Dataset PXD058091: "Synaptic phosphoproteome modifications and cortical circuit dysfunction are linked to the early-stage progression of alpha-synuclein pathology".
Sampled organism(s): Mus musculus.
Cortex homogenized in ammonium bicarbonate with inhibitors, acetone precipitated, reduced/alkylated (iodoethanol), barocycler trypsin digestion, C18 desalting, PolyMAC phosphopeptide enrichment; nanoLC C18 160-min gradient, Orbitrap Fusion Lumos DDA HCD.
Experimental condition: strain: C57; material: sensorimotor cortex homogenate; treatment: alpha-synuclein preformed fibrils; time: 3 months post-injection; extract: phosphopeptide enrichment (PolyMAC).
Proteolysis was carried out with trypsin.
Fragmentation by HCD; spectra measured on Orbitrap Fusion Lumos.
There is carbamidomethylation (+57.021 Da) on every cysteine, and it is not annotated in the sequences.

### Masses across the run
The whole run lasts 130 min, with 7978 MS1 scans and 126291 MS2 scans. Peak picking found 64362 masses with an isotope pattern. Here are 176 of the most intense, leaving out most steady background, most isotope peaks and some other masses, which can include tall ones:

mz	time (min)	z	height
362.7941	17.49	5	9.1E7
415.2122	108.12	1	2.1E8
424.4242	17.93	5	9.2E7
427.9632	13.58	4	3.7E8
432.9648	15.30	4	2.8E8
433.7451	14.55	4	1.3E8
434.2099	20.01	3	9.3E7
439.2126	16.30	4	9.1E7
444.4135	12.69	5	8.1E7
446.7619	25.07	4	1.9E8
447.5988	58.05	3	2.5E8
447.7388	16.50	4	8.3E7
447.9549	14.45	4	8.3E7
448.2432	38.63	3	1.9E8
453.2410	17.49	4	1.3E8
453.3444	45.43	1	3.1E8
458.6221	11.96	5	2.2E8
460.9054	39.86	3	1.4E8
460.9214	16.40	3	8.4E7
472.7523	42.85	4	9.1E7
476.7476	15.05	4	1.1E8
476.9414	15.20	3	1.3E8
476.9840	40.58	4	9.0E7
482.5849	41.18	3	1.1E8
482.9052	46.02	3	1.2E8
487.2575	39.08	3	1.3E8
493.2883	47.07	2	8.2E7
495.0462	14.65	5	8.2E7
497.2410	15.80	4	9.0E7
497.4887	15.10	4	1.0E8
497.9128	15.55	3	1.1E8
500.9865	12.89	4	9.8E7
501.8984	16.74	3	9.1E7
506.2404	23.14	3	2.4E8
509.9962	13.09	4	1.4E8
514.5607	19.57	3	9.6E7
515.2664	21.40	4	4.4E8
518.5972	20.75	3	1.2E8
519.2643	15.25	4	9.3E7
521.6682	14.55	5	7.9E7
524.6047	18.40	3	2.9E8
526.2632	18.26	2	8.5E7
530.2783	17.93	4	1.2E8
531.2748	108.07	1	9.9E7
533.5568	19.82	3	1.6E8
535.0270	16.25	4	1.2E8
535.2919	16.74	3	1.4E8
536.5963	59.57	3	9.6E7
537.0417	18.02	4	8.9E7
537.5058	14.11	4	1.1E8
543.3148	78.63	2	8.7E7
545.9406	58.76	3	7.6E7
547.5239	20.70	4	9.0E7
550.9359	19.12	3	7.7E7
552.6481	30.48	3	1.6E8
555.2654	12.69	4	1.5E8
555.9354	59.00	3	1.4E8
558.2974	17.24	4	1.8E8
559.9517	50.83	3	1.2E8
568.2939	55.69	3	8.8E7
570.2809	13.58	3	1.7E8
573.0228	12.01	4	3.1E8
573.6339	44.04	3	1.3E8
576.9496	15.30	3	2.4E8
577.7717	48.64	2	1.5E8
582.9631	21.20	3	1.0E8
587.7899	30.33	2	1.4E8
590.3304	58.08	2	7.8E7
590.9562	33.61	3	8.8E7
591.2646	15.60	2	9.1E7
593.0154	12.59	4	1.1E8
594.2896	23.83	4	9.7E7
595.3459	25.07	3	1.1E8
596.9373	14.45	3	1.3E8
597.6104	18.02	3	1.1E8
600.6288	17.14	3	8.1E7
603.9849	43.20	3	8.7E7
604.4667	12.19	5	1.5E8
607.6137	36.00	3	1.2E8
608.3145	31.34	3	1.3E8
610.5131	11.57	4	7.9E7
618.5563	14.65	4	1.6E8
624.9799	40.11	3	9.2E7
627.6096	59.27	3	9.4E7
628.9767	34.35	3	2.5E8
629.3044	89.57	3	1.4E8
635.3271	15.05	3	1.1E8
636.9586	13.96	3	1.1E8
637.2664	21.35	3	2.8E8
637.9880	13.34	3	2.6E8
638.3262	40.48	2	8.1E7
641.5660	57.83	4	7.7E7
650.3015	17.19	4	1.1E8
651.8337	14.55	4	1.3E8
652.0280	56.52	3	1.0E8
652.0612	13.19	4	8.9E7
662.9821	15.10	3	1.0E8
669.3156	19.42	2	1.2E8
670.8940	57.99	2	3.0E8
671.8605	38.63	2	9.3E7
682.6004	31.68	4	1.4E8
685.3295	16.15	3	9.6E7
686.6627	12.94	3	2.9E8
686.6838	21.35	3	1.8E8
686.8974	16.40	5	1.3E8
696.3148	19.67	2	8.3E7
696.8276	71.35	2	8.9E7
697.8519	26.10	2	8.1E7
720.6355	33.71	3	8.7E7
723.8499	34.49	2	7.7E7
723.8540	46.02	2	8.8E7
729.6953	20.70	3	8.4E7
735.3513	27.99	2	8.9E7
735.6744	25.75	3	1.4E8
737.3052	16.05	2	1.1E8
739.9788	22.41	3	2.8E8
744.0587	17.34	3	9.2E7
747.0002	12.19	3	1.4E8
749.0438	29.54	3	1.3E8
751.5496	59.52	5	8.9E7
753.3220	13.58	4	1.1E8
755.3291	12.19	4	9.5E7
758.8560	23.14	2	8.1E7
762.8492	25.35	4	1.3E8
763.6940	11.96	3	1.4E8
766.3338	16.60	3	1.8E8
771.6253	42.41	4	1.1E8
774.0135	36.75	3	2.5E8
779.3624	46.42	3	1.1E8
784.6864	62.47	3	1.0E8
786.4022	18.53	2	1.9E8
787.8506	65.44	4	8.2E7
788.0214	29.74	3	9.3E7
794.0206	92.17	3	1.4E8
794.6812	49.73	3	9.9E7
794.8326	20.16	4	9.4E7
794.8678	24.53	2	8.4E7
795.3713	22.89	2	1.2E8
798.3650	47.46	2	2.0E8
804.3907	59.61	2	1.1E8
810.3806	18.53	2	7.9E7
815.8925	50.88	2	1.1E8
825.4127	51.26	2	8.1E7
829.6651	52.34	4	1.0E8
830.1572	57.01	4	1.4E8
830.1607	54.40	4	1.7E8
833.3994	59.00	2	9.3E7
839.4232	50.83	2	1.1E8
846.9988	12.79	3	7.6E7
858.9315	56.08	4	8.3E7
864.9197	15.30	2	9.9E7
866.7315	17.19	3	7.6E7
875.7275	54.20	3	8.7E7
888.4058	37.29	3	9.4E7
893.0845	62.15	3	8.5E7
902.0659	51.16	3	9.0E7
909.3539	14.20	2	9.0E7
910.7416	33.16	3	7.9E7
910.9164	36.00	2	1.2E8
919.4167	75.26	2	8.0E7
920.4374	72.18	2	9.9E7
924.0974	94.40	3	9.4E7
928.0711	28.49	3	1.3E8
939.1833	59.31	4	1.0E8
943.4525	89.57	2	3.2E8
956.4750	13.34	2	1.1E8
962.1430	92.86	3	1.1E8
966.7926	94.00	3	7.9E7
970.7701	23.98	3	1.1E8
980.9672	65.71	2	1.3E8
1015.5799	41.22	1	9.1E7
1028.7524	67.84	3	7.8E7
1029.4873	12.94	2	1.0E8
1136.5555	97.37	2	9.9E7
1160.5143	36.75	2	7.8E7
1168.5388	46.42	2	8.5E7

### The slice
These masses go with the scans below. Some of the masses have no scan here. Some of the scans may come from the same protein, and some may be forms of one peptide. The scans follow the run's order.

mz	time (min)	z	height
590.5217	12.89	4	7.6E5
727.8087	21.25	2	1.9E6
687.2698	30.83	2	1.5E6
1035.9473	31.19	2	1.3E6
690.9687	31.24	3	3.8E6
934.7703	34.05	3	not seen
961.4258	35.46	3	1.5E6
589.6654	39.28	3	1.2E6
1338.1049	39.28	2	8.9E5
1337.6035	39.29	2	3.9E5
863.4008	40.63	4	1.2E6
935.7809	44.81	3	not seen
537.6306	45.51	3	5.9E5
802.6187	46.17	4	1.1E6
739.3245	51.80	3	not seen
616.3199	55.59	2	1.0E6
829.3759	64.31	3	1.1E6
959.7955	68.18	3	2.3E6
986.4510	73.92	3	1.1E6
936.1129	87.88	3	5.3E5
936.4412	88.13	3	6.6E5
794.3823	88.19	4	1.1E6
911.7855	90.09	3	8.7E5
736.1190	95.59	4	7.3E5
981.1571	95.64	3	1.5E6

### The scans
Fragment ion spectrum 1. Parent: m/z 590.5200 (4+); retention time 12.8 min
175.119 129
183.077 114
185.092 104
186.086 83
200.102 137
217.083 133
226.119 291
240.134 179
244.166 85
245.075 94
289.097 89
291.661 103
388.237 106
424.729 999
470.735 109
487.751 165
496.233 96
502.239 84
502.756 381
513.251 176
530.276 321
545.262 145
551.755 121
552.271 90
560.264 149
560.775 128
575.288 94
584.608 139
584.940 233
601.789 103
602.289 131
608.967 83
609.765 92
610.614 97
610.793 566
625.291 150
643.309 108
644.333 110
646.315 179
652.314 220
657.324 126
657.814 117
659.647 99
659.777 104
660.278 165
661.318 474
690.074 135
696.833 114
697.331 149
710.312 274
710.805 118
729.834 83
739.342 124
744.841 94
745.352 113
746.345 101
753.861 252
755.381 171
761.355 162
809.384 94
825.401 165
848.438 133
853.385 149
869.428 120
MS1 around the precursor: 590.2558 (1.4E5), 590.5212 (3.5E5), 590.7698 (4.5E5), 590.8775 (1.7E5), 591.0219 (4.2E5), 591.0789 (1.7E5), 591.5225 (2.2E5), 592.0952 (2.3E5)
Peak annotations: {"y1": 175.119, "y7": 848.438, "y7^2+": 424.729, "y11^2+": 659.777, "y12^2+": 710.312, "y16^3+": 610.614, "b4": 530.276, "b6": 755.381, "b7": 869.428, "b8^2+": 470.735, "y9-H3PO4^2+": 502.756, "y10-H3PO4^2+": 560.264, "y11-H3PO4^2+": 610.793, "y12-H3PO4^2+": 661.318, "y13-H3PO4^2+": 696.833, "y14-H3PO4^2+": 753.861, "b4-NH3": 513.251, "int NA": 186.086, "int TD": 217.083, "int QP": 226.119, "int CQ": 289.097, "y11^2+ isotope": 660.278, "y13-H3PO4^2+ isotope": 697.331}
Sequence: KLCQPQNATTDSS(ph)PPREHGR
Probability correct: 70%
Competing matches: KLCQPQNATTDS(ph)SPPREHGR (prob. 20%)

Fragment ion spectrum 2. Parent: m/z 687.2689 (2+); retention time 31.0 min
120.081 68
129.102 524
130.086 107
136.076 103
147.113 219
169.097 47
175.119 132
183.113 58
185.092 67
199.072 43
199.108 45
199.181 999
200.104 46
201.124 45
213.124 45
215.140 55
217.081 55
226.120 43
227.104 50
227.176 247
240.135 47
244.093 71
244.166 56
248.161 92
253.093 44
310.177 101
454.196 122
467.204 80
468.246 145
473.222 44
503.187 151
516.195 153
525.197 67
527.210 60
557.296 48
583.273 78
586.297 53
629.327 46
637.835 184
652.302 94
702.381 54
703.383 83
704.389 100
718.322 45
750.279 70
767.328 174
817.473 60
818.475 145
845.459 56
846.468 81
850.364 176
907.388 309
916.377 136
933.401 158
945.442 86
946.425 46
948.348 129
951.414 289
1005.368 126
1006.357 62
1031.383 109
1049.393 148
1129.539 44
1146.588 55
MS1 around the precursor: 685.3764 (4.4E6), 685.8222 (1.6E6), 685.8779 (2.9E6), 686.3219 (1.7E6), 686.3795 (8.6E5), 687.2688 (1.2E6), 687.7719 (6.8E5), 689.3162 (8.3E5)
Peak annotations: {"y1": 147.113, "y2": 310.177, "y4": 468.246, "y5": 583.273, "y6": 750.279, "b2": 227.176, "y1-H2O": 129.102, "y1-NH3": 130.086, "y7-H3PO4": 767.328, "y9-H3PO4": 1049.393, "y9-H3PO4^2+": 525.197, "a2": 199.181, "immonium Y": 136.076}
Sequence: LITT(ph)DS(ph)DGTYK
Probability correct: 85%
Competing matches: LIT(ph)TDS(ph)DGTYK (prob. 15%)

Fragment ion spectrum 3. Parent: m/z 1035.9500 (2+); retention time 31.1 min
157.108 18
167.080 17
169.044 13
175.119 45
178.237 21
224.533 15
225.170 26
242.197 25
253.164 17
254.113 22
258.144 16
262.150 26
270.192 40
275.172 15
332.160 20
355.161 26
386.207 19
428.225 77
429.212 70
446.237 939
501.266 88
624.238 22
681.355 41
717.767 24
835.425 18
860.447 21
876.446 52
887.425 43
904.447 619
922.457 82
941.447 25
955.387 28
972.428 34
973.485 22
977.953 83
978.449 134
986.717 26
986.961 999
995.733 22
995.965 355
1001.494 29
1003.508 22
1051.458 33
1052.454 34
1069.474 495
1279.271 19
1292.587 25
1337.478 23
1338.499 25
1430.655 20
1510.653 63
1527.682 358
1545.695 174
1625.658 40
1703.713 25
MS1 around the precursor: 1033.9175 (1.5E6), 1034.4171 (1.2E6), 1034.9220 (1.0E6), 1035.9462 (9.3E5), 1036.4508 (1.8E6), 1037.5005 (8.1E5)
Peak annotations: {"y1": 175.119, "y2": 262.150, "y4": 446.237, "y9": 972.428, "y10": 1069.474, "b2": 270.192, "b6": 681.355, "b8": 835.425, "b15": 1625.658, "y1-H2O": 157.108, "y3-NH3": 332.160, "y4-H2O": 428.225, "y4-NH3": 429.212, "y9-NH3": 955.387, "y10-H2O": 1051.458, "y10-NH3": 1052.454, "y17-H3PO4": 1703.713, "b2-NH3": 253.164, "b9-H3PO4": 904.447, "b10-H3PO4": 1001.494, "b15-H3PO4": 1527.682, "a2": 242.197, "parent-H3PO4^2+": 986.961}
Sequence: RLPGPCPGS(ph)PPPCGDPSSR
Probability correct: 99%

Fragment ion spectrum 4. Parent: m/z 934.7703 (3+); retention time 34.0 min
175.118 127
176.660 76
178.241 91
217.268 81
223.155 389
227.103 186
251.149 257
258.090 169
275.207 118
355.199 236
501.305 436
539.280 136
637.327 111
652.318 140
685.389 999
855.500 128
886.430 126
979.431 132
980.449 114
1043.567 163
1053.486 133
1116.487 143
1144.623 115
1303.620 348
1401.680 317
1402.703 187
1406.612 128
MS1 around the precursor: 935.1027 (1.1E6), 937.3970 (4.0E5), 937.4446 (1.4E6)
Peak annotations: {"y2": 275.207, "y4": 501.305, "y6": 685.389, "y8": 855.500, "y10": 1043.567, "y11": 1144.623, "y13": 1401.680, "b2": 251.149, "b5": 637.327, "b11-H3PO4": 1303.620, "b11-H3PO4^2+": 652.318, "a2": 223.155, "int EP": 227.103, "int PC": 258.090, "int PEK": 355.199, "int PSPEK": 539.280}
Sequence: HIKEEPLS(ph)EEEPCTSTAVPSPEKK
Probability correct: 90%

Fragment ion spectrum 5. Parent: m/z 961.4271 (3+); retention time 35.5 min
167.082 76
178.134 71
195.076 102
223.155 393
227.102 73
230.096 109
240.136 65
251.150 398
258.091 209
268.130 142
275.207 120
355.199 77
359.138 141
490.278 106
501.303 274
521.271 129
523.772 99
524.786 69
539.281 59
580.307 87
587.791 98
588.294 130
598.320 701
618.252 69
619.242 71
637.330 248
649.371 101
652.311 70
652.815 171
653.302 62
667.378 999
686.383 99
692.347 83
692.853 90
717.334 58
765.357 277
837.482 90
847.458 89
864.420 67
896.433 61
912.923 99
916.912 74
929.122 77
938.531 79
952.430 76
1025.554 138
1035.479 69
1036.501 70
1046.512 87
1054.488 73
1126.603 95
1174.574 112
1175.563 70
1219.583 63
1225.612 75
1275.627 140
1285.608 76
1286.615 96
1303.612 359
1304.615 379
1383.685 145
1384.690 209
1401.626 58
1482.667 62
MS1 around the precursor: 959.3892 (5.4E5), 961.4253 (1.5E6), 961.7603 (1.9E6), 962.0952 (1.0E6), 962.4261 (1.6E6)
Relative to scan 4, this peptide measures about 79.97 Da heavier. Recurring here: scan 4's b2, b5, y2 and y4. Moved by the same mass: that scan's y6 to 765.357.
Peak annotations: {"y2": 275.207, "y4": 501.303, "y6": 765.357, "y7": 864.420, "y9": 1036.501, "b2": 251.150, "b5": 637.330, "b7": 847.458, "y6-H3PO4": 667.378, "y8-H3PO4": 837.482, "y9-H3PO4": 938.531, "y10-H3PO4": 1025.554, "y11-H3PO4": 1126.603, "y13-H3PO4": 1383.685, "y13-H3PO4^2+": 692.347, "b4-H2O": 490.278, "b10-H3PO4": 1174.574, "b10-H3PO4^2+": 587.791, "b11-H3PO4": 1303.612, "b11-H3PO4^2+": 652.311, "a2": 223.155, "int EP": 227.102, "int PC-CO": 230.096, "int PC": 258.091, "int PEK": 355.199, "int PCT": 359.138, "int PCTSTA": 618.252, "b10-H3PO4^2+ isotope": 588.294, "y13-H3PO4^2+ isotope": 692.853, "b11-H3PO4 isotope": 1304.615, "y13-H3PO4 isotope": 1384.690}
Sequence: HIKEEPLS(ph)EEEPCTSTAVPS(ph)PEKK
Probability correct: 99%

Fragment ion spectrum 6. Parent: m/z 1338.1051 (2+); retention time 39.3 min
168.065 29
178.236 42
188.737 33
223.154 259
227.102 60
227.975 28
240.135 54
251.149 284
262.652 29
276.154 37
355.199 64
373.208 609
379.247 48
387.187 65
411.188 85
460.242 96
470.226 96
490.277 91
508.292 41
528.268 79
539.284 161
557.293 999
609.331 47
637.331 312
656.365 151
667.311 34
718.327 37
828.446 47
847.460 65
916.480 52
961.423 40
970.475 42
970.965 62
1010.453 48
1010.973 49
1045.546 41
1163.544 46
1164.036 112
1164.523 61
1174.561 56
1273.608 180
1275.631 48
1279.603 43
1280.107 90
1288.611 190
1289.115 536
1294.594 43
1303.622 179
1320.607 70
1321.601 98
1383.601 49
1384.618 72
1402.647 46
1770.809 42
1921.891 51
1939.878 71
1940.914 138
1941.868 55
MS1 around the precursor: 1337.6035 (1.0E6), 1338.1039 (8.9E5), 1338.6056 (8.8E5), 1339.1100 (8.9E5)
Peak annotations: {"y2": 276.154, "y3": 373.208, "y4": 460.242, "y5": 557.293, "y6": 656.365, "y8": 828.446, "y12": 1273.608, "y13": 1402.647, "b2": 251.149, "b3": 379.247, "b4": 508.292, "b5": 637.331, "b7": 847.460, "y3-H2O": 355.199, "y5-H2O": 539.284, "y13-H2O": 1384.618, "y18-H3PO4": 1939.878, "y21-H3PO4^2+": 1163.544, "b4-H2O": 490.277, "b8-H3PO4": 916.480, "b9-H3PO4": 1045.546, "b10-H3PO4": 1174.561, "b11-H3PO4": 1303.622, "b11-H2O": 1383.601, "b18-H3PO4^2+": 1010.453, "a2": 223.154, "parent-H3PO4^2+": 1288.611, "int EP": 227.102, "int KEE": 387.187, "int PSPE": 411.188, "y21-H3PO4^2+ isotope": 1164.036, "parent-H3PO4^2+ isotope": 1289.115}
Sequence: HIKEEPLS(ph)EEEPCTSTAVPSPEK with an M+1 precursor
Probability correct: 99%

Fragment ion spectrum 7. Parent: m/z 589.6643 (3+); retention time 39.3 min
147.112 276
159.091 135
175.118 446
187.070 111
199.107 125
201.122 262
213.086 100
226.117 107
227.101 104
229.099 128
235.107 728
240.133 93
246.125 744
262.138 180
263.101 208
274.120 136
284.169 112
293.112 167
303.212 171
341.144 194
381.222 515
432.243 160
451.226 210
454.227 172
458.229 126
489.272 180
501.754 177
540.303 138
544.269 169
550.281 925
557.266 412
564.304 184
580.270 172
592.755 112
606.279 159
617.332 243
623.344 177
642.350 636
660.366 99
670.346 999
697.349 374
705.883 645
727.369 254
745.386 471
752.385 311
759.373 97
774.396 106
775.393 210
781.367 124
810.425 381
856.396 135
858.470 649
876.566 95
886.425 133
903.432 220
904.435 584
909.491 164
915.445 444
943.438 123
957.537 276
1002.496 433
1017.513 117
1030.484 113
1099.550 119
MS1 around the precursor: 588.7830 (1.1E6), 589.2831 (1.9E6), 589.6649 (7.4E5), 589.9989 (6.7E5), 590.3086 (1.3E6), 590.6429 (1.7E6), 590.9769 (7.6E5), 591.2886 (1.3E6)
Peak annotations: {"y1": 175.118, "y2": 303.212, "y4": 489.272, "y5": 617.332, "y6": 745.386, "y7": 858.470, "y8": 957.537, "y12^2+": 705.883, "b6": 697.349, "b7": 810.425, "b8": 909.491, "y6-H2O": 727.369, "a2": 201.122, "int PEN": 341.144, "int PENI": 454.227}
Sequence: DLKPENIVLQQGEKR
Probability correct: 99%
Probably co-isolated: DFYELEPHK (2+, m/z 589.28): y1 147.112, b2 263.101, y2 284.169, y3 381.222, y5 623.344, y6 752.385, y7 915.445

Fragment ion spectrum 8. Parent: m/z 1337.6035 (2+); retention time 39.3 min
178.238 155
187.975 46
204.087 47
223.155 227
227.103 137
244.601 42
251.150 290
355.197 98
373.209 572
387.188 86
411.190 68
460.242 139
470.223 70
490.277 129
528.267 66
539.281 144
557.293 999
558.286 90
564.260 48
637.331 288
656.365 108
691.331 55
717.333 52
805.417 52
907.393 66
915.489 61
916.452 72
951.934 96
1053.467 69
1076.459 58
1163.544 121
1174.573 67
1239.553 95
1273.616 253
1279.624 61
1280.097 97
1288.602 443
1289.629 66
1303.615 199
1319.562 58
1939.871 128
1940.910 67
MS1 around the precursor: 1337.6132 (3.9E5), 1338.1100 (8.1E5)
Against scan 4, this peptide measures about 128.10 Da lighter. The peaks in common include scan 4's b2 and b5. Moved by the same mass: that scan's y4 to 373.209 (y3 here), y6 to 557.293 (y5 here), y10 to 915.489 (y9 here).
Peak annotations: {"y3": 373.209, "y4": 460.242, "y5": 557.293, "y6": 656.365, "y9": 915.489, "y12": 1273.616, "b2": 251.150, "b5": 637.331, "y3-H2O": 355.197, "y5-H2O": 539.281, "y21-H3PO4^2+": 1163.544, "b4-H2O": 490.277, "b10-H3PO4": 1174.573, "b11-H3PO4": 1303.615, "a2": 223.155, "parent-H3PO4^2+": 1288.602, "int EP": 227.103, "int KEE": 387.188, "int PSPE": 411.190}
Sequence: HIKEEPLS(ph)EEEPCTSTAVPSPEK
Probability correct: 90%

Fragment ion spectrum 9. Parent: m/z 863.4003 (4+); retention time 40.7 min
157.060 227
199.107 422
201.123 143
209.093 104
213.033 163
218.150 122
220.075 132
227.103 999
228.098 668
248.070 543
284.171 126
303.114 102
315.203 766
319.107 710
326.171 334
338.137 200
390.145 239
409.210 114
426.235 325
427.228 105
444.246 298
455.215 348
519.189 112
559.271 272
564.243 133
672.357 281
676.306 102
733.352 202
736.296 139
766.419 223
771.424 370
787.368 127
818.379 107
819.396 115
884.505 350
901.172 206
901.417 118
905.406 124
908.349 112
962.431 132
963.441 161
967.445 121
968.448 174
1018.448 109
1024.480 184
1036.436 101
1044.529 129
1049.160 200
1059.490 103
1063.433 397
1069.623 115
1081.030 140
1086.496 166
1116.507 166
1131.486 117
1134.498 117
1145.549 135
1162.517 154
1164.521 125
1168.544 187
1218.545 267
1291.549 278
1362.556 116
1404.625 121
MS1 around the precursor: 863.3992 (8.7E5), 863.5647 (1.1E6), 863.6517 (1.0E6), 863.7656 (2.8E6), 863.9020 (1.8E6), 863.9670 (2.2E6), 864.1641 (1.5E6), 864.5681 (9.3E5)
Peak annotations: {"y2": 284.171, "y6": 733.352, "y8": 905.406, "y9": 962.431, "y10": 1059.490, "y11": 1116.507, "y18^2+": 967.445, "b11": 1063.433, "b12": 1162.517, "b13": 1291.549, "b14": 1404.625, "b29^3+": 968.448, "a12": 1134.498}
Sequence: SREESSGEGSGVEILANRPYTDGPGGN(deam)GQYTHK
Probability correct: 85%

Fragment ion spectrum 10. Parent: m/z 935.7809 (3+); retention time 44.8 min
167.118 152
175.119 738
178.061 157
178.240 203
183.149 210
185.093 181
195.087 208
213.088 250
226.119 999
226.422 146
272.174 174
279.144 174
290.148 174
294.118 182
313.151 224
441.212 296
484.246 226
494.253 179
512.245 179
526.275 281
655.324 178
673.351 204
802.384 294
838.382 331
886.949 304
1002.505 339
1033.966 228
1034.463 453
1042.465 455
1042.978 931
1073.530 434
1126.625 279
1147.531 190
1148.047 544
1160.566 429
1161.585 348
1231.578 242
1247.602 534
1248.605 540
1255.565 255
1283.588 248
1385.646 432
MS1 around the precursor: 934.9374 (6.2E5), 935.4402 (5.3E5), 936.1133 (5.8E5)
Peak annotations: {"y1": 175.119, "y2": 290.148, "y4": 526.275, "y5": 655.324, "y6": 802.384, "y8": 1002.505, "y9": 1073.530, "y10": 1160.566, "y11": 1247.602, "y19^2+": 1042.465, "y21^2+": 1147.531, "b5": 441.212, "b6": 512.245, "y19-NH3^2+": 1033.966, "b3-H2O": 279.144, "int GAP": 226.119, "int PQS": 313.151, "y19-NH3^2+ isotope": 1034.463, "y11 isotope": 1248.605}
Sequence: APQSGAPLPSSGNEQHSSASIFEHVDR
Probability correct: 90%

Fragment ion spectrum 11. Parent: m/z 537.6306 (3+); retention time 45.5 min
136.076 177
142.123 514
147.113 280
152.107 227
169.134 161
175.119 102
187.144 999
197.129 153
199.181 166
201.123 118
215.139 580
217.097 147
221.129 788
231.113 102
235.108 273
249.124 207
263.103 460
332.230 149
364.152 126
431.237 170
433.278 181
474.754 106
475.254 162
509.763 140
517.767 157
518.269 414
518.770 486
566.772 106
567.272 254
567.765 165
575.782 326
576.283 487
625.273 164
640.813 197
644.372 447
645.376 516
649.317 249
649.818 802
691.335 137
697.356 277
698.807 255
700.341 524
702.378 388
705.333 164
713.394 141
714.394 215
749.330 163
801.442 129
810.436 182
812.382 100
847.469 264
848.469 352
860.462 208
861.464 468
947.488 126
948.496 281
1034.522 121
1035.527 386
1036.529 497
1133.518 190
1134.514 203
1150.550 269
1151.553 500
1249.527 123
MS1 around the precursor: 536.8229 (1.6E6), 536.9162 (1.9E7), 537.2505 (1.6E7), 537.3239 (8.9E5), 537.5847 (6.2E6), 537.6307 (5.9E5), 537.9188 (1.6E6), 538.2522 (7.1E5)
Compared with scan 7, this peptide measures about 156.10 Da lighter. The peaks in common include that scan's b6 and b7. Shifted by that mass: that scan's y2 to 147.113 (y1 here), y7 to 702.378 (y6 here), y8 to 801.442 (y7 here).
Peak annotations: {"y1": 147.113, "y6": 702.378, "y7": 801.442, "b6": 697.356, "b7": 810.436, "a2": 201.123}
Sequence: DLKPENIVLQQGEK
Probability correct: 90%

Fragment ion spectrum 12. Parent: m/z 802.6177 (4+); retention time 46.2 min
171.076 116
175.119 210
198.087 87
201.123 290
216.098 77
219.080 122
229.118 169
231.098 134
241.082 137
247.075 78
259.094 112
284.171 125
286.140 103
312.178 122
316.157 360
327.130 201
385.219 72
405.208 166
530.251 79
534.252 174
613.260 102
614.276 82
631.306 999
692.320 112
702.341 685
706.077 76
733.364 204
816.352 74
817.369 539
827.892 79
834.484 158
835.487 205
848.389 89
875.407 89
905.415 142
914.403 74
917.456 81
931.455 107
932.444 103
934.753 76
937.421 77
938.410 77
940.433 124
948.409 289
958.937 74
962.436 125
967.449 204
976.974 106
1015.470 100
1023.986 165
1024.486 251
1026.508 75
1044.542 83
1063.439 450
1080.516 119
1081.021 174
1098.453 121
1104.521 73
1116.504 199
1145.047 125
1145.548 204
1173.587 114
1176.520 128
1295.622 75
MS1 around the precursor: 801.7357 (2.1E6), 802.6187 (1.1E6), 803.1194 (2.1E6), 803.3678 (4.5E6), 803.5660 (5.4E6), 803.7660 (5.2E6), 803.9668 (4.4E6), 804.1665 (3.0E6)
Against scan 9, this peptide measures about 243.13 Da lighter. The peaks in common include scan 9's y2, y6, y8, y9, y11 and y18^2+.
Peak annotations: {"y2": 284.171, "y3": 385.219, "y6": 733.364, "y7": 848.389, "y8": 905.415, "y9": 962.436, "y10^2+": 530.251, "y11": 1116.504, "y18^2+": 967.449, "y19^2+": 1023.986, "y20^2+": 1080.516, "y21^2+": 1145.047, "b2": 259.094, "y18-NH3^2+": 958.937, "y19-NH3^2+": 1015.470, "b2-H2O": 241.082, "a2": 231.098, "int GVE": 286.140, "int DGPG": 327.130, "y19^2+ isotope": 1024.486, "y20^2+ isotope": 1081.021, "y21^2+ isotope": 1145.548}
Sequence: EESSGEGSGVEILANRPYTDGPGGN(deam)GQYTHK
Probability correct: 90%

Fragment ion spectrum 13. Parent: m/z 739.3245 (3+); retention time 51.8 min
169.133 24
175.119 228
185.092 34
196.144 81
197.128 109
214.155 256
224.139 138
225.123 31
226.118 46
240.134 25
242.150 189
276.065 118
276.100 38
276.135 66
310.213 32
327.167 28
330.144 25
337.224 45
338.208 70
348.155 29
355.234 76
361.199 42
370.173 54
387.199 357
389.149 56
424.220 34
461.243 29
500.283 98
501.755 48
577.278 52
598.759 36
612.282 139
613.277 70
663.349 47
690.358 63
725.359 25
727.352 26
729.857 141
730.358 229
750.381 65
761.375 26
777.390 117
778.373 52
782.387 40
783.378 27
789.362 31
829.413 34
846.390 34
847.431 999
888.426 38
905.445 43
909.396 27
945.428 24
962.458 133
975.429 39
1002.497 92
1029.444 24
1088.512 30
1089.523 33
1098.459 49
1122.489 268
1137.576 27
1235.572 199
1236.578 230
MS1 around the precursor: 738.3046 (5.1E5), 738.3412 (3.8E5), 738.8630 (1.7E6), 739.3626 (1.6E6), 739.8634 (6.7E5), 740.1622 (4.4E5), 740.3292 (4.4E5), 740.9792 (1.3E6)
Peak annotations: {"y1": 175.119, "y2": 361.199, "y4": 577.278, "y5": 690.358, "y6": 777.390, "y7": 905.445, "y8": 1002.497, "y8^2+": 501.755, "y7-NH3": 888.426, "b11-H2O": 1029.444}
Sequence: SSYSSQHGGGVS(ph)PQSLSEWR
Probability correct: 30%
Competing matches: S(ph)SYSSQHGGGVSPQSLSEWR (prob. 15%); SSYS(ph)SQHGGGVSPQSLSEWR (prob. 15%); SSYSS(ph)QHGGGVSPQSLSEWR (prob. 15%)
Probably co-isolated: QLICDPSYIPDR (2+, m/z 738.86): b2 242.150, b3 355.234, y3 387.199, y4 500.283, y5 663.349, y6 750.381, y7 847.431, y8 962.458, y9 1122.489, y10 1235.572

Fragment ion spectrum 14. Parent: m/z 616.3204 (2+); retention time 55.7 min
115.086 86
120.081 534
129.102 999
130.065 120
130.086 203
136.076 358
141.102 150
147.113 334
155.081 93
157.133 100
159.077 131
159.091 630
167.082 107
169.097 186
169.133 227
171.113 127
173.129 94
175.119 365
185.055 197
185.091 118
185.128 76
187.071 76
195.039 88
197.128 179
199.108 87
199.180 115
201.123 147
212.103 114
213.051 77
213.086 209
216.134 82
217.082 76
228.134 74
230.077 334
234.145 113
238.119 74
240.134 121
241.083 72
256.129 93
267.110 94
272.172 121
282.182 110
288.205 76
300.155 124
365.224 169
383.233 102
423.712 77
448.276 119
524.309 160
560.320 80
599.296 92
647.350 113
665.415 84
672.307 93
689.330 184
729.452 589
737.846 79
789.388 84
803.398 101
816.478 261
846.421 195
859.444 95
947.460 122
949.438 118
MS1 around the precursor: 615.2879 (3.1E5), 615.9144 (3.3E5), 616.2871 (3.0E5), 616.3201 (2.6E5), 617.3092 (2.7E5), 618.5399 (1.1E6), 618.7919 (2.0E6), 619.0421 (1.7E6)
Peak annotations: {"y1": 147.113, "y2": 234.145, "y4": 448.276, "y7": 729.452, "y7^2+": 365.224, "y8": 816.478, "b2": 230.077, "y1-H2O": 129.102, "y1-NH3": 130.086, "y2-H2O": 216.134, "b2-NH3": 213.051, "int SPA-H2O": 238.119, "int SPA": 256.129, "int PAL": 282.182, "immonium W": 159.091}
Sequence: DNWSPALTISK
Probability correct: 95%

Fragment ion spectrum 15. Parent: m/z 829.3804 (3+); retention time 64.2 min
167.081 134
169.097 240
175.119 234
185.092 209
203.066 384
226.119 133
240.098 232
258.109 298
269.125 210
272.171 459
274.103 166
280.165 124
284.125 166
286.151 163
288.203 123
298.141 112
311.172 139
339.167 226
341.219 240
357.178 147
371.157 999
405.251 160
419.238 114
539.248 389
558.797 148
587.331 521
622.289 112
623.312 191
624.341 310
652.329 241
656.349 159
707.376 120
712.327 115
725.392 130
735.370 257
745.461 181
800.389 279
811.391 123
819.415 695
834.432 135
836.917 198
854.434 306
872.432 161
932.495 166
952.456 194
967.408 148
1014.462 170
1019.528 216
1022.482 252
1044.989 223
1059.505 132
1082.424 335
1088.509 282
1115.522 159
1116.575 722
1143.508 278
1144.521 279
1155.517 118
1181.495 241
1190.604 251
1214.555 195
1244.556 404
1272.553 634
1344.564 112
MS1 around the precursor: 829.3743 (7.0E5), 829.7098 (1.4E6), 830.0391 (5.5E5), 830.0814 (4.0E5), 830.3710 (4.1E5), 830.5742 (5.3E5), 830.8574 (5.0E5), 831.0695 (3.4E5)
Peak annotations: {"y1": 175.119, "y2": 272.171, "y3": 419.238, "y5": 587.331, "y10": 1214.555, "b2": 286.151, "b5": 624.341, "b6": 725.392, "b7": 854.434, "b8": 1014.462, "b9": 1143.508, "b10": 1272.553, "y6-H3PO4": 656.349, "y7-H3PO4": 819.415, "y8-H3PO4": 932.495, "y9-H3PO4": 1019.528, "y10-H3PO4": 1116.575, "y10-H3PO4^2+": 558.797, "y11-H3PO4^2+": 623.312, "b2-NH3": 269.125, "b6-H2O": 707.376, "a10": 1244.556, "b9 isotope": 1144.521}
Sequence: ERPQLTECEEPSIYS(ph)PAFPR
Probability correct: 90%

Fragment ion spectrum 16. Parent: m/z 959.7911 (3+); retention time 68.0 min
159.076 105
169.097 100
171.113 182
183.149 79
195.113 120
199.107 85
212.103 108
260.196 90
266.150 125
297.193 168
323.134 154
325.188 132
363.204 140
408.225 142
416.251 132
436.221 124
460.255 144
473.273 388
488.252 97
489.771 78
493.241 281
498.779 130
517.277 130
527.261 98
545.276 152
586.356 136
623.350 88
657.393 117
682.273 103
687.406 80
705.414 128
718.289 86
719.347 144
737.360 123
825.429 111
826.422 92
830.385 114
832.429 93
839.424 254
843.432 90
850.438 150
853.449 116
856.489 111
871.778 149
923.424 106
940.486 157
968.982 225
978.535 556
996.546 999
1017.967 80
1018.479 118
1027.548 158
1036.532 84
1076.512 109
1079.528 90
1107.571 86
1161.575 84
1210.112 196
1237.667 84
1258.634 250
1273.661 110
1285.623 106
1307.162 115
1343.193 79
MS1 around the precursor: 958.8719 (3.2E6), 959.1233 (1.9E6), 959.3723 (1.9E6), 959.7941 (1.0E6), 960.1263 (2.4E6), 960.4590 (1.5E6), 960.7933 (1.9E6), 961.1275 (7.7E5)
Peak annotations: {"y2": 260.196, "y7": 705.414, "y10": 996.546, "y10^2+": 498.779, "y19^2+": 1017.967, "b2": 171.113, "b7": 623.350, "b9": 843.432, "b10": 940.486, "y7-H2O": 687.406, "y10-H2O": 978.535, "y10-H2O^2+": 489.771, "y11-NH3": 1107.571, "y19-H3PO4^2+": 968.982, "b5-NH3": 436.221, "b6-NH3": 493.241, "b9-H2O": 825.429, "int GPG": 212.103, "int GPGL": 325.188, "int PGLGY": 488.252}
Sequence: GLQGPGLGYPTSS(ph)TEDLQPGHSSASLIK
Probability correct: 35%
Competing matches: GLQGPGLGYPTSST(ph)EDLQPGHSSASLIK (prob. 25%); GLQGPGLGYPTS(ph)STEDLQPGHSSASLIK (prob. 10%); GLQGPGLGYPT(ph)SSTEDLQPGHSSASLIK (prob. 5%)

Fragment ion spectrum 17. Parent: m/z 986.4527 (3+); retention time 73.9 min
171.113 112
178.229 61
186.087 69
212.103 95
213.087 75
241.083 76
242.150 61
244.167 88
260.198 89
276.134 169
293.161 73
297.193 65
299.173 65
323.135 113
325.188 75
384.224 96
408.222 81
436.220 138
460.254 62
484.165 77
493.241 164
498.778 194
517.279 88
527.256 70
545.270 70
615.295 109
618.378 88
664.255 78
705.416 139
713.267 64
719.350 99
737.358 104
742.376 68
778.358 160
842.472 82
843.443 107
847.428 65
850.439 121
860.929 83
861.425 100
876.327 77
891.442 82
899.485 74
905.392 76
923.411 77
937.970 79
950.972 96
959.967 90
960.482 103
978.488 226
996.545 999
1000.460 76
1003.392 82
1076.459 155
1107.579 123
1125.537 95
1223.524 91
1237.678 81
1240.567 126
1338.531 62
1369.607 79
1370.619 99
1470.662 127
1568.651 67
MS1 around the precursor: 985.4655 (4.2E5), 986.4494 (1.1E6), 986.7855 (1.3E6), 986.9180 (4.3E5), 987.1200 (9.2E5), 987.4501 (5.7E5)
Peak annotations: {"y2": 260.198, "y6": 618.378, "y7": 705.416, "y8": 842.472, "y9": 899.485, "y10": 996.545, "y10^2+": 498.778, "y12": 1237.678, "b2": 171.113, "b3": 299.173, "b9": 923.411, "y11-NH3": 1107.579, "b5-NH3": 436.220, "b6-NH3": 493.241, "b9-H2O": 905.392, "int GPG": 212.103, "int GPGL": 325.188}
Sequence: GLQGPGLGY(ph)PTSS(ph)TEDLQPGHSSASLIK
Probability correct: 20%
Competing matches: GLQGPGLGY(ph)PTS(ph)STEDLQPGHSSASLIK (prob. 20%); GLQGPGLGY(ph)PTSST(ph)EDLQPGHSSASLIK (prob. 15%); GLQGPGLGY(ph)PT(ph)SSTEDLQPGHSSASLIK (prob. 10%)

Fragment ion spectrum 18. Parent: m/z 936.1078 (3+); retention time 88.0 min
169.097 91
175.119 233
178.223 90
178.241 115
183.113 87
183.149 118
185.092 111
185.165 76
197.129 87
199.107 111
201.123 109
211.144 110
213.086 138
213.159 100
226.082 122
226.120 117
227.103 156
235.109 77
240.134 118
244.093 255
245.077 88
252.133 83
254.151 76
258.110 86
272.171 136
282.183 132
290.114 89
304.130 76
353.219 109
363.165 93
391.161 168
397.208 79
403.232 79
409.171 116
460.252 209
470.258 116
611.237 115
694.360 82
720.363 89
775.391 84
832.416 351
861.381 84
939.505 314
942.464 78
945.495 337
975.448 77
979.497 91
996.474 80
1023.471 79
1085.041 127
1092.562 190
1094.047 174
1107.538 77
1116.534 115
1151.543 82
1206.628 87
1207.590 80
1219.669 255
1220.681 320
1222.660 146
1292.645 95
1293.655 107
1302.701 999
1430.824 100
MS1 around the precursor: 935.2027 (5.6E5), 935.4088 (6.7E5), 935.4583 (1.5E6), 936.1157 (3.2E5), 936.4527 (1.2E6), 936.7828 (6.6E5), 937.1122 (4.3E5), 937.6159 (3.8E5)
Peak annotations: {"y1": 175.119, "y2": 272.171, "y4": 460.252, "y7": 775.391, "y8": 832.416, "y9": 945.495, "y10": 1092.562, "y12": 1302.701, "b4": 409.171, "b20^2+": 1116.534, "y20-H3PO4^2+": 1094.047, "b3-H2O": 244.093, "b4-H2O": 391.161}
Sequence: SSSFISS(ph)IDDEQKPLFLGTVDSTPR
Probability correct: 50%
Competing matches: SSSFIS(ph)SIDDEQKPLFLGTVDSTPR (prob. 40%)

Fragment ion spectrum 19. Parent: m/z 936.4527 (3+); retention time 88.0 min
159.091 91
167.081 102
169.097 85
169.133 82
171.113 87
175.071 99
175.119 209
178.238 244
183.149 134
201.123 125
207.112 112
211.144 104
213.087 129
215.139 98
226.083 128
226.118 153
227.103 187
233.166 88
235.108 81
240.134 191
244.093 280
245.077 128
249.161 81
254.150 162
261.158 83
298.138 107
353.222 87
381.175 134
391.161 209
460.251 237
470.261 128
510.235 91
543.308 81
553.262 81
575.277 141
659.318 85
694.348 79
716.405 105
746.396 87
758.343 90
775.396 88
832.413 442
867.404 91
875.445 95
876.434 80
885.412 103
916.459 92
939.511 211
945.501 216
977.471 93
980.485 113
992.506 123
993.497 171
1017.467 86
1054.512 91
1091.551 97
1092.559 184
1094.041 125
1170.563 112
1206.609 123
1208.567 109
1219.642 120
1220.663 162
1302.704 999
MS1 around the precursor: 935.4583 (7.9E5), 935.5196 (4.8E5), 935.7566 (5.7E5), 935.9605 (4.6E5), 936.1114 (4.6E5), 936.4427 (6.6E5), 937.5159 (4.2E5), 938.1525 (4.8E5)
Peak annotations: {"y1": 175.119, "y4": 460.251, "y5": 575.277, "y7": 775.396, "y8": 832.413, "y9": 945.501, "y10": 1092.559, "y12": 1302.704, "b2": 175.071, "y20-H3PO4^2+": 1094.041, "b3-H2O": 244.093, "b4-H2O": 391.161}
Sequence: SSSFISS(ph)IDDEQKPLFLGTVDSTPR with an M+1 precursor
Probability correct: 40%
Competing matches: SSSFIS(ph)SIDDEQKPLFLGTVDSTPR with an M+1 precursor (prob. 40%)

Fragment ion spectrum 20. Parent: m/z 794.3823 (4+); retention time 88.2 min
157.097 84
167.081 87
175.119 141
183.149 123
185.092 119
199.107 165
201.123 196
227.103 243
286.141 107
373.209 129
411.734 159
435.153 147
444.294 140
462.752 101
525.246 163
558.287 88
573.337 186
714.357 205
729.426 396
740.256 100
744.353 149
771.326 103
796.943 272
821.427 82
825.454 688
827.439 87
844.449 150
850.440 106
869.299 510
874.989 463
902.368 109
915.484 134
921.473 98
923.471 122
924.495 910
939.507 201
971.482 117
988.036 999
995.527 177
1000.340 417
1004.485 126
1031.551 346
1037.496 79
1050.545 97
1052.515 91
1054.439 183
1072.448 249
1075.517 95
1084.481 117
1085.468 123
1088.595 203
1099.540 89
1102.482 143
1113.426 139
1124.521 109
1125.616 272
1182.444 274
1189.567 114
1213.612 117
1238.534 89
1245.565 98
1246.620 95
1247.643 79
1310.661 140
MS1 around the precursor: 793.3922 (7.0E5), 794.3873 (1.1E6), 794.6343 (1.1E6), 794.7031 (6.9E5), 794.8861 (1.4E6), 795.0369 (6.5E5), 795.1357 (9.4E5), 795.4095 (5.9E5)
Peak annotations: {"y1": 175.119, "y4": 444.294, "y5": 573.337, "y7": 729.426, "y8": 844.449, "y9": 915.484, "y15^2+": 796.943, "y16^2+": 825.454, "y17^2+": 874.989, "y18^2+": 939.507, "y19^2+": 988.036, "y20^2+": 1031.551, "y24^3+": 850.440, "b6": 740.256, "b7": 869.299, "b7^2+": 435.153, "b8": 1000.340, "b9": 1113.426, "b7-H3PO4": 771.326, "b8-H3PO4": 902.368, "b10-H3PO4": 1102.482, "b10-H2O": 1182.444, "int VG": 157.097, "int SP-H2O": 167.081, "int SP": 185.092, "int PE-CO": 199.107, "int LS": 201.123, "int PE": 227.103, "int EVG": 286.141}
Sequence: RGS(ph)MNNEMLSPEVGPVRDPLADGVEVLGR
Probability correct: 99%

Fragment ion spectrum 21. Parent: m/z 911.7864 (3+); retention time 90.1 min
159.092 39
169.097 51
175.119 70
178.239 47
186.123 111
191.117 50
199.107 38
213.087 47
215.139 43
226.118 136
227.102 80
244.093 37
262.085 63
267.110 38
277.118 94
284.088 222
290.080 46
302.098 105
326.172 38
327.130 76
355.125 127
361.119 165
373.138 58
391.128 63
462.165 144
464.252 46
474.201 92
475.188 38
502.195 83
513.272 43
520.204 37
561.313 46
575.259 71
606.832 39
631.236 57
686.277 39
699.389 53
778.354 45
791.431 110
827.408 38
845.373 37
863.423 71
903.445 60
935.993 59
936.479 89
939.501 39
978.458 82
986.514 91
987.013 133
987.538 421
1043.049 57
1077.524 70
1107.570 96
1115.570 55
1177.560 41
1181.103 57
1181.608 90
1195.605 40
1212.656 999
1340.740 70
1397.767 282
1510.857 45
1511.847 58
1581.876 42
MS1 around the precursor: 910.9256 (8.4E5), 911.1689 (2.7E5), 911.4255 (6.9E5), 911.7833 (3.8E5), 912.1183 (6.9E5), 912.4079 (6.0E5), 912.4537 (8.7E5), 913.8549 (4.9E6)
Peak annotations: {"y1": 175.119, "y4": 561.313, "y6": 791.431, "y8": 987.538, "y10": 1212.656, "y10^2+": 606.832, "y11": 1340.740, "y12": 1397.767, "y12^2+": 699.389, "y13": 1510.857, "y14": 1581.876, "y16^2+": 935.993, "y17^2+": 986.514, "y18^2+": 1043.049, "y19^2+": 1107.570, "y20^2+": 1181.103, "b3": 302.098, "b4": 373.138, "b5": 520.204, "b3-H2O": 284.088, "b4-H2O": 355.125, "b5-H2O": 502.195, "b6-H2O": 631.236, "b8-H2O": 845.373, "int GK": 186.123, "int LT": 215.139, "int PQ": 226.118, "int GDA": 244.093, "int TC": 262.085, "int FE": 277.118, "int CE": 290.080, "int CEA": 361.119, "int TCE": 391.128, "int TCEA": 462.165, "int CEAI": 474.201, "immonium W": 159.092, "y17^2+ isotope": 987.013, "y20^2+ isotope": 1181.608}
Sequence: EGDAFELTCEAIGKPQPVMVTWVR
Probability correct: 99%

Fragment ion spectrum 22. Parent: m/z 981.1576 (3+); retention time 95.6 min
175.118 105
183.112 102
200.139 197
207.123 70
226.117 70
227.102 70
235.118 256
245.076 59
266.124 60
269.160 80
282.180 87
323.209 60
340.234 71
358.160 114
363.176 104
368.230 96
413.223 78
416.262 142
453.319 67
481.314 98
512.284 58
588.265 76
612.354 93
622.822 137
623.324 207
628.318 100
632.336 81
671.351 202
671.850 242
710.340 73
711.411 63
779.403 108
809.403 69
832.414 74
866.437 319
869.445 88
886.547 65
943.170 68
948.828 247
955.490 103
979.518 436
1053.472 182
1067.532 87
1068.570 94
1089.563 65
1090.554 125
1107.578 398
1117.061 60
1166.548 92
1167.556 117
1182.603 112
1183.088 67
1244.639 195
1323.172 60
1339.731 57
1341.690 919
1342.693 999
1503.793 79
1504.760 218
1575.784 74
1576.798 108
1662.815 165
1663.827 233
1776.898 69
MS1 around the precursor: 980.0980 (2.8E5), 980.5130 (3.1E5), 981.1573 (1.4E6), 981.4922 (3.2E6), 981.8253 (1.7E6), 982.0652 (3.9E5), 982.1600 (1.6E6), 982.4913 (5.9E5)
Peak annotations: {"y1": 175.118, "y4": 416.262, "y6": 632.336, "y7": 779.403, "y8": 866.437, "y9": 979.518, "y10": 1107.578, "y11": 1244.639, "y11^2+": 622.822, "y12": 1341.690, "y12^2+": 671.351, "y13": 1504.760, "y14": 1575.784, "y15": 1662.815, "b2": 200.139, "b6": 710.340, "b7": 809.403, "b9": 1053.472, "b10": 1166.548, "y10-H2O": 1089.563, "y10-NH3": 1090.554, "b2-NH3": 183.112, "b3-H3PO4": 269.160, "b4-H3PO4": 368.230, "b5-H3PO4": 481.314, "b6-H3PO4": 612.354, "b7-H3PO4": 711.411, "b9-H3PO4": 955.490, "b10-H3PO4": 1068.570, "b13-H3PO4": 1339.731, "int PH-CO": 207.123, "int PH": 235.118, "int DE": 245.076, "int HQ": 266.124, "int DEL": 358.160, "int PHQ": 363.176, "y11^2+ isotope": 623.324, "y12^2+ isotope": 671.850, "b10 isotope": 1167.556, "y12 isotope": 1342.693, "y14 isotope": 1576.798, "y15 isotope": 1663.827}
Sequence: KAS(ph)VIMVDELLSAYPHQLSFSEAGLR
Probability correct: 99%

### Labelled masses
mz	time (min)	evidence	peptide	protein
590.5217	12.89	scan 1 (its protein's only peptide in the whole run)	KLCQPQNATTDSS(ph)PPREHGR (site uncertain)	Ell (rests on one peptide)
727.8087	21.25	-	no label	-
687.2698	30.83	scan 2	LITT(ph)DS(ph)DGTYK (site uncertain)	Kiaa1549
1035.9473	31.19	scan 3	RLPGPCPGS(ph)PPPCGDPSSR	Cabp1
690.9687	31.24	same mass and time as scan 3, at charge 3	RLPGPCPGS(ph)PPPCGDPSSR	Cabp1
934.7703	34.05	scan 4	HIKEEPLS(ph)EEEPCTSTAVPSPEKK	Nop58
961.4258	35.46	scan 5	HIKEEPLS(ph)EEEPCTSTAVPS(ph)PEKK	Nop58
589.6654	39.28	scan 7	DLKPENIVLQQGEKR	Ikbkb
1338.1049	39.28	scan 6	HIKEEPLS(ph)EEEPCTSTAVPSPEK with an M+1 precursor	Nop58
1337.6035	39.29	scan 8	HIKEEPLS(ph)EEEPCTSTAVPSPEK	Nop58
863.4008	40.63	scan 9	SREESSGEGSGVEILANRPYTDGPGGN(deam)GQYTHK	Pitpnm1
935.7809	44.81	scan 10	APQSGAPLPSSGNEQHSSASIFEHVDR	Kiaa1549
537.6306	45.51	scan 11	DLKPENIVLQQGEK	Ikbkb
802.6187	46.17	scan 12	EESSGEGSGVEILANRPYTDGPGGN(deam)GQYTHK	Pitpnm1
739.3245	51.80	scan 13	SSYSSQHGGGVS(ph)PQSLSEWR (only a guess)	Pitpnm1, if the peptide is right
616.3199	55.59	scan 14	DNWSPALTISK	Ube2e2 (or a close relative)
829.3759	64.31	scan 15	ERPQLTECEEPSIYS(ph)PAFPR	Pitpnm1
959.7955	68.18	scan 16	GLQGPGLGYPTSS(ph)TEDLQPGHSSASLIK (only a guess)	Kiaa1549, if the peptide is right
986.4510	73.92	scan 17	GLQGPGLGY(ph)PTSS(ph)TEDLQPGHSSASLIK (only a guess)	Kiaa1549, if the peptide is right
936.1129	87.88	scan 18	SSSFISS(ph)IDDEQKPLFLGTVDSTPR (site uncertain)	Kcnh7
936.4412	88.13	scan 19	SSSFISS(ph)IDDEQKPLFLGTVDSTPR with an M+1 precursor (site uncertain)	Kcnh7
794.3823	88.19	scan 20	RGS(ph)MNNEMLSPEVGPVRDPLADGVEVLGR	Pitpnm1
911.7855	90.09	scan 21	EGDAFELTCEAIGKPQPVMVTWVR	Cadm1
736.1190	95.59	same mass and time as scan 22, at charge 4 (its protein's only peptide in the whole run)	KAS(ph)VIMVDELLSAYPHQLSFSEAGLR	Slc24a3 (rests on one peptide)
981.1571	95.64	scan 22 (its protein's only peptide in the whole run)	KAS(ph)VIMVDELLSAYPHQLSFSEAGLR	Slc24a3 (rests on one peptide)

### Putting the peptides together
- Scans 2 and 10: 2 peptides of UPF0606 protein KIAA1549 (Kiaa1549, Q68FD9). These scans cover residues 1434-1460 and 1608-1618 of its 1940 residues. Scans 16 and 17 may belong here too.
- Scans 4, 5, 6 and 8: 2 peptides of Nucleolar protein 58 (Nop58, Q6DFW4). These scans cover residues 502-525 of its 536 residues.
- Scans 7 and 11: 2 peptides of Inhibitor of nuclear factor kappa-B kinase subunit beta (Ikbkb, O88351). These scans cover residues 145-159 of its 757 residues.
- Scans 9, 12, 15 and 20: 4 peptides of Membrane-associated phosphatidylinositol transfer protein 1 (Pitpnm1, O35954). These scans cover residues 29-61, 591-619 and 881-900 of its 1243 residues. Scan 13 may belong here too.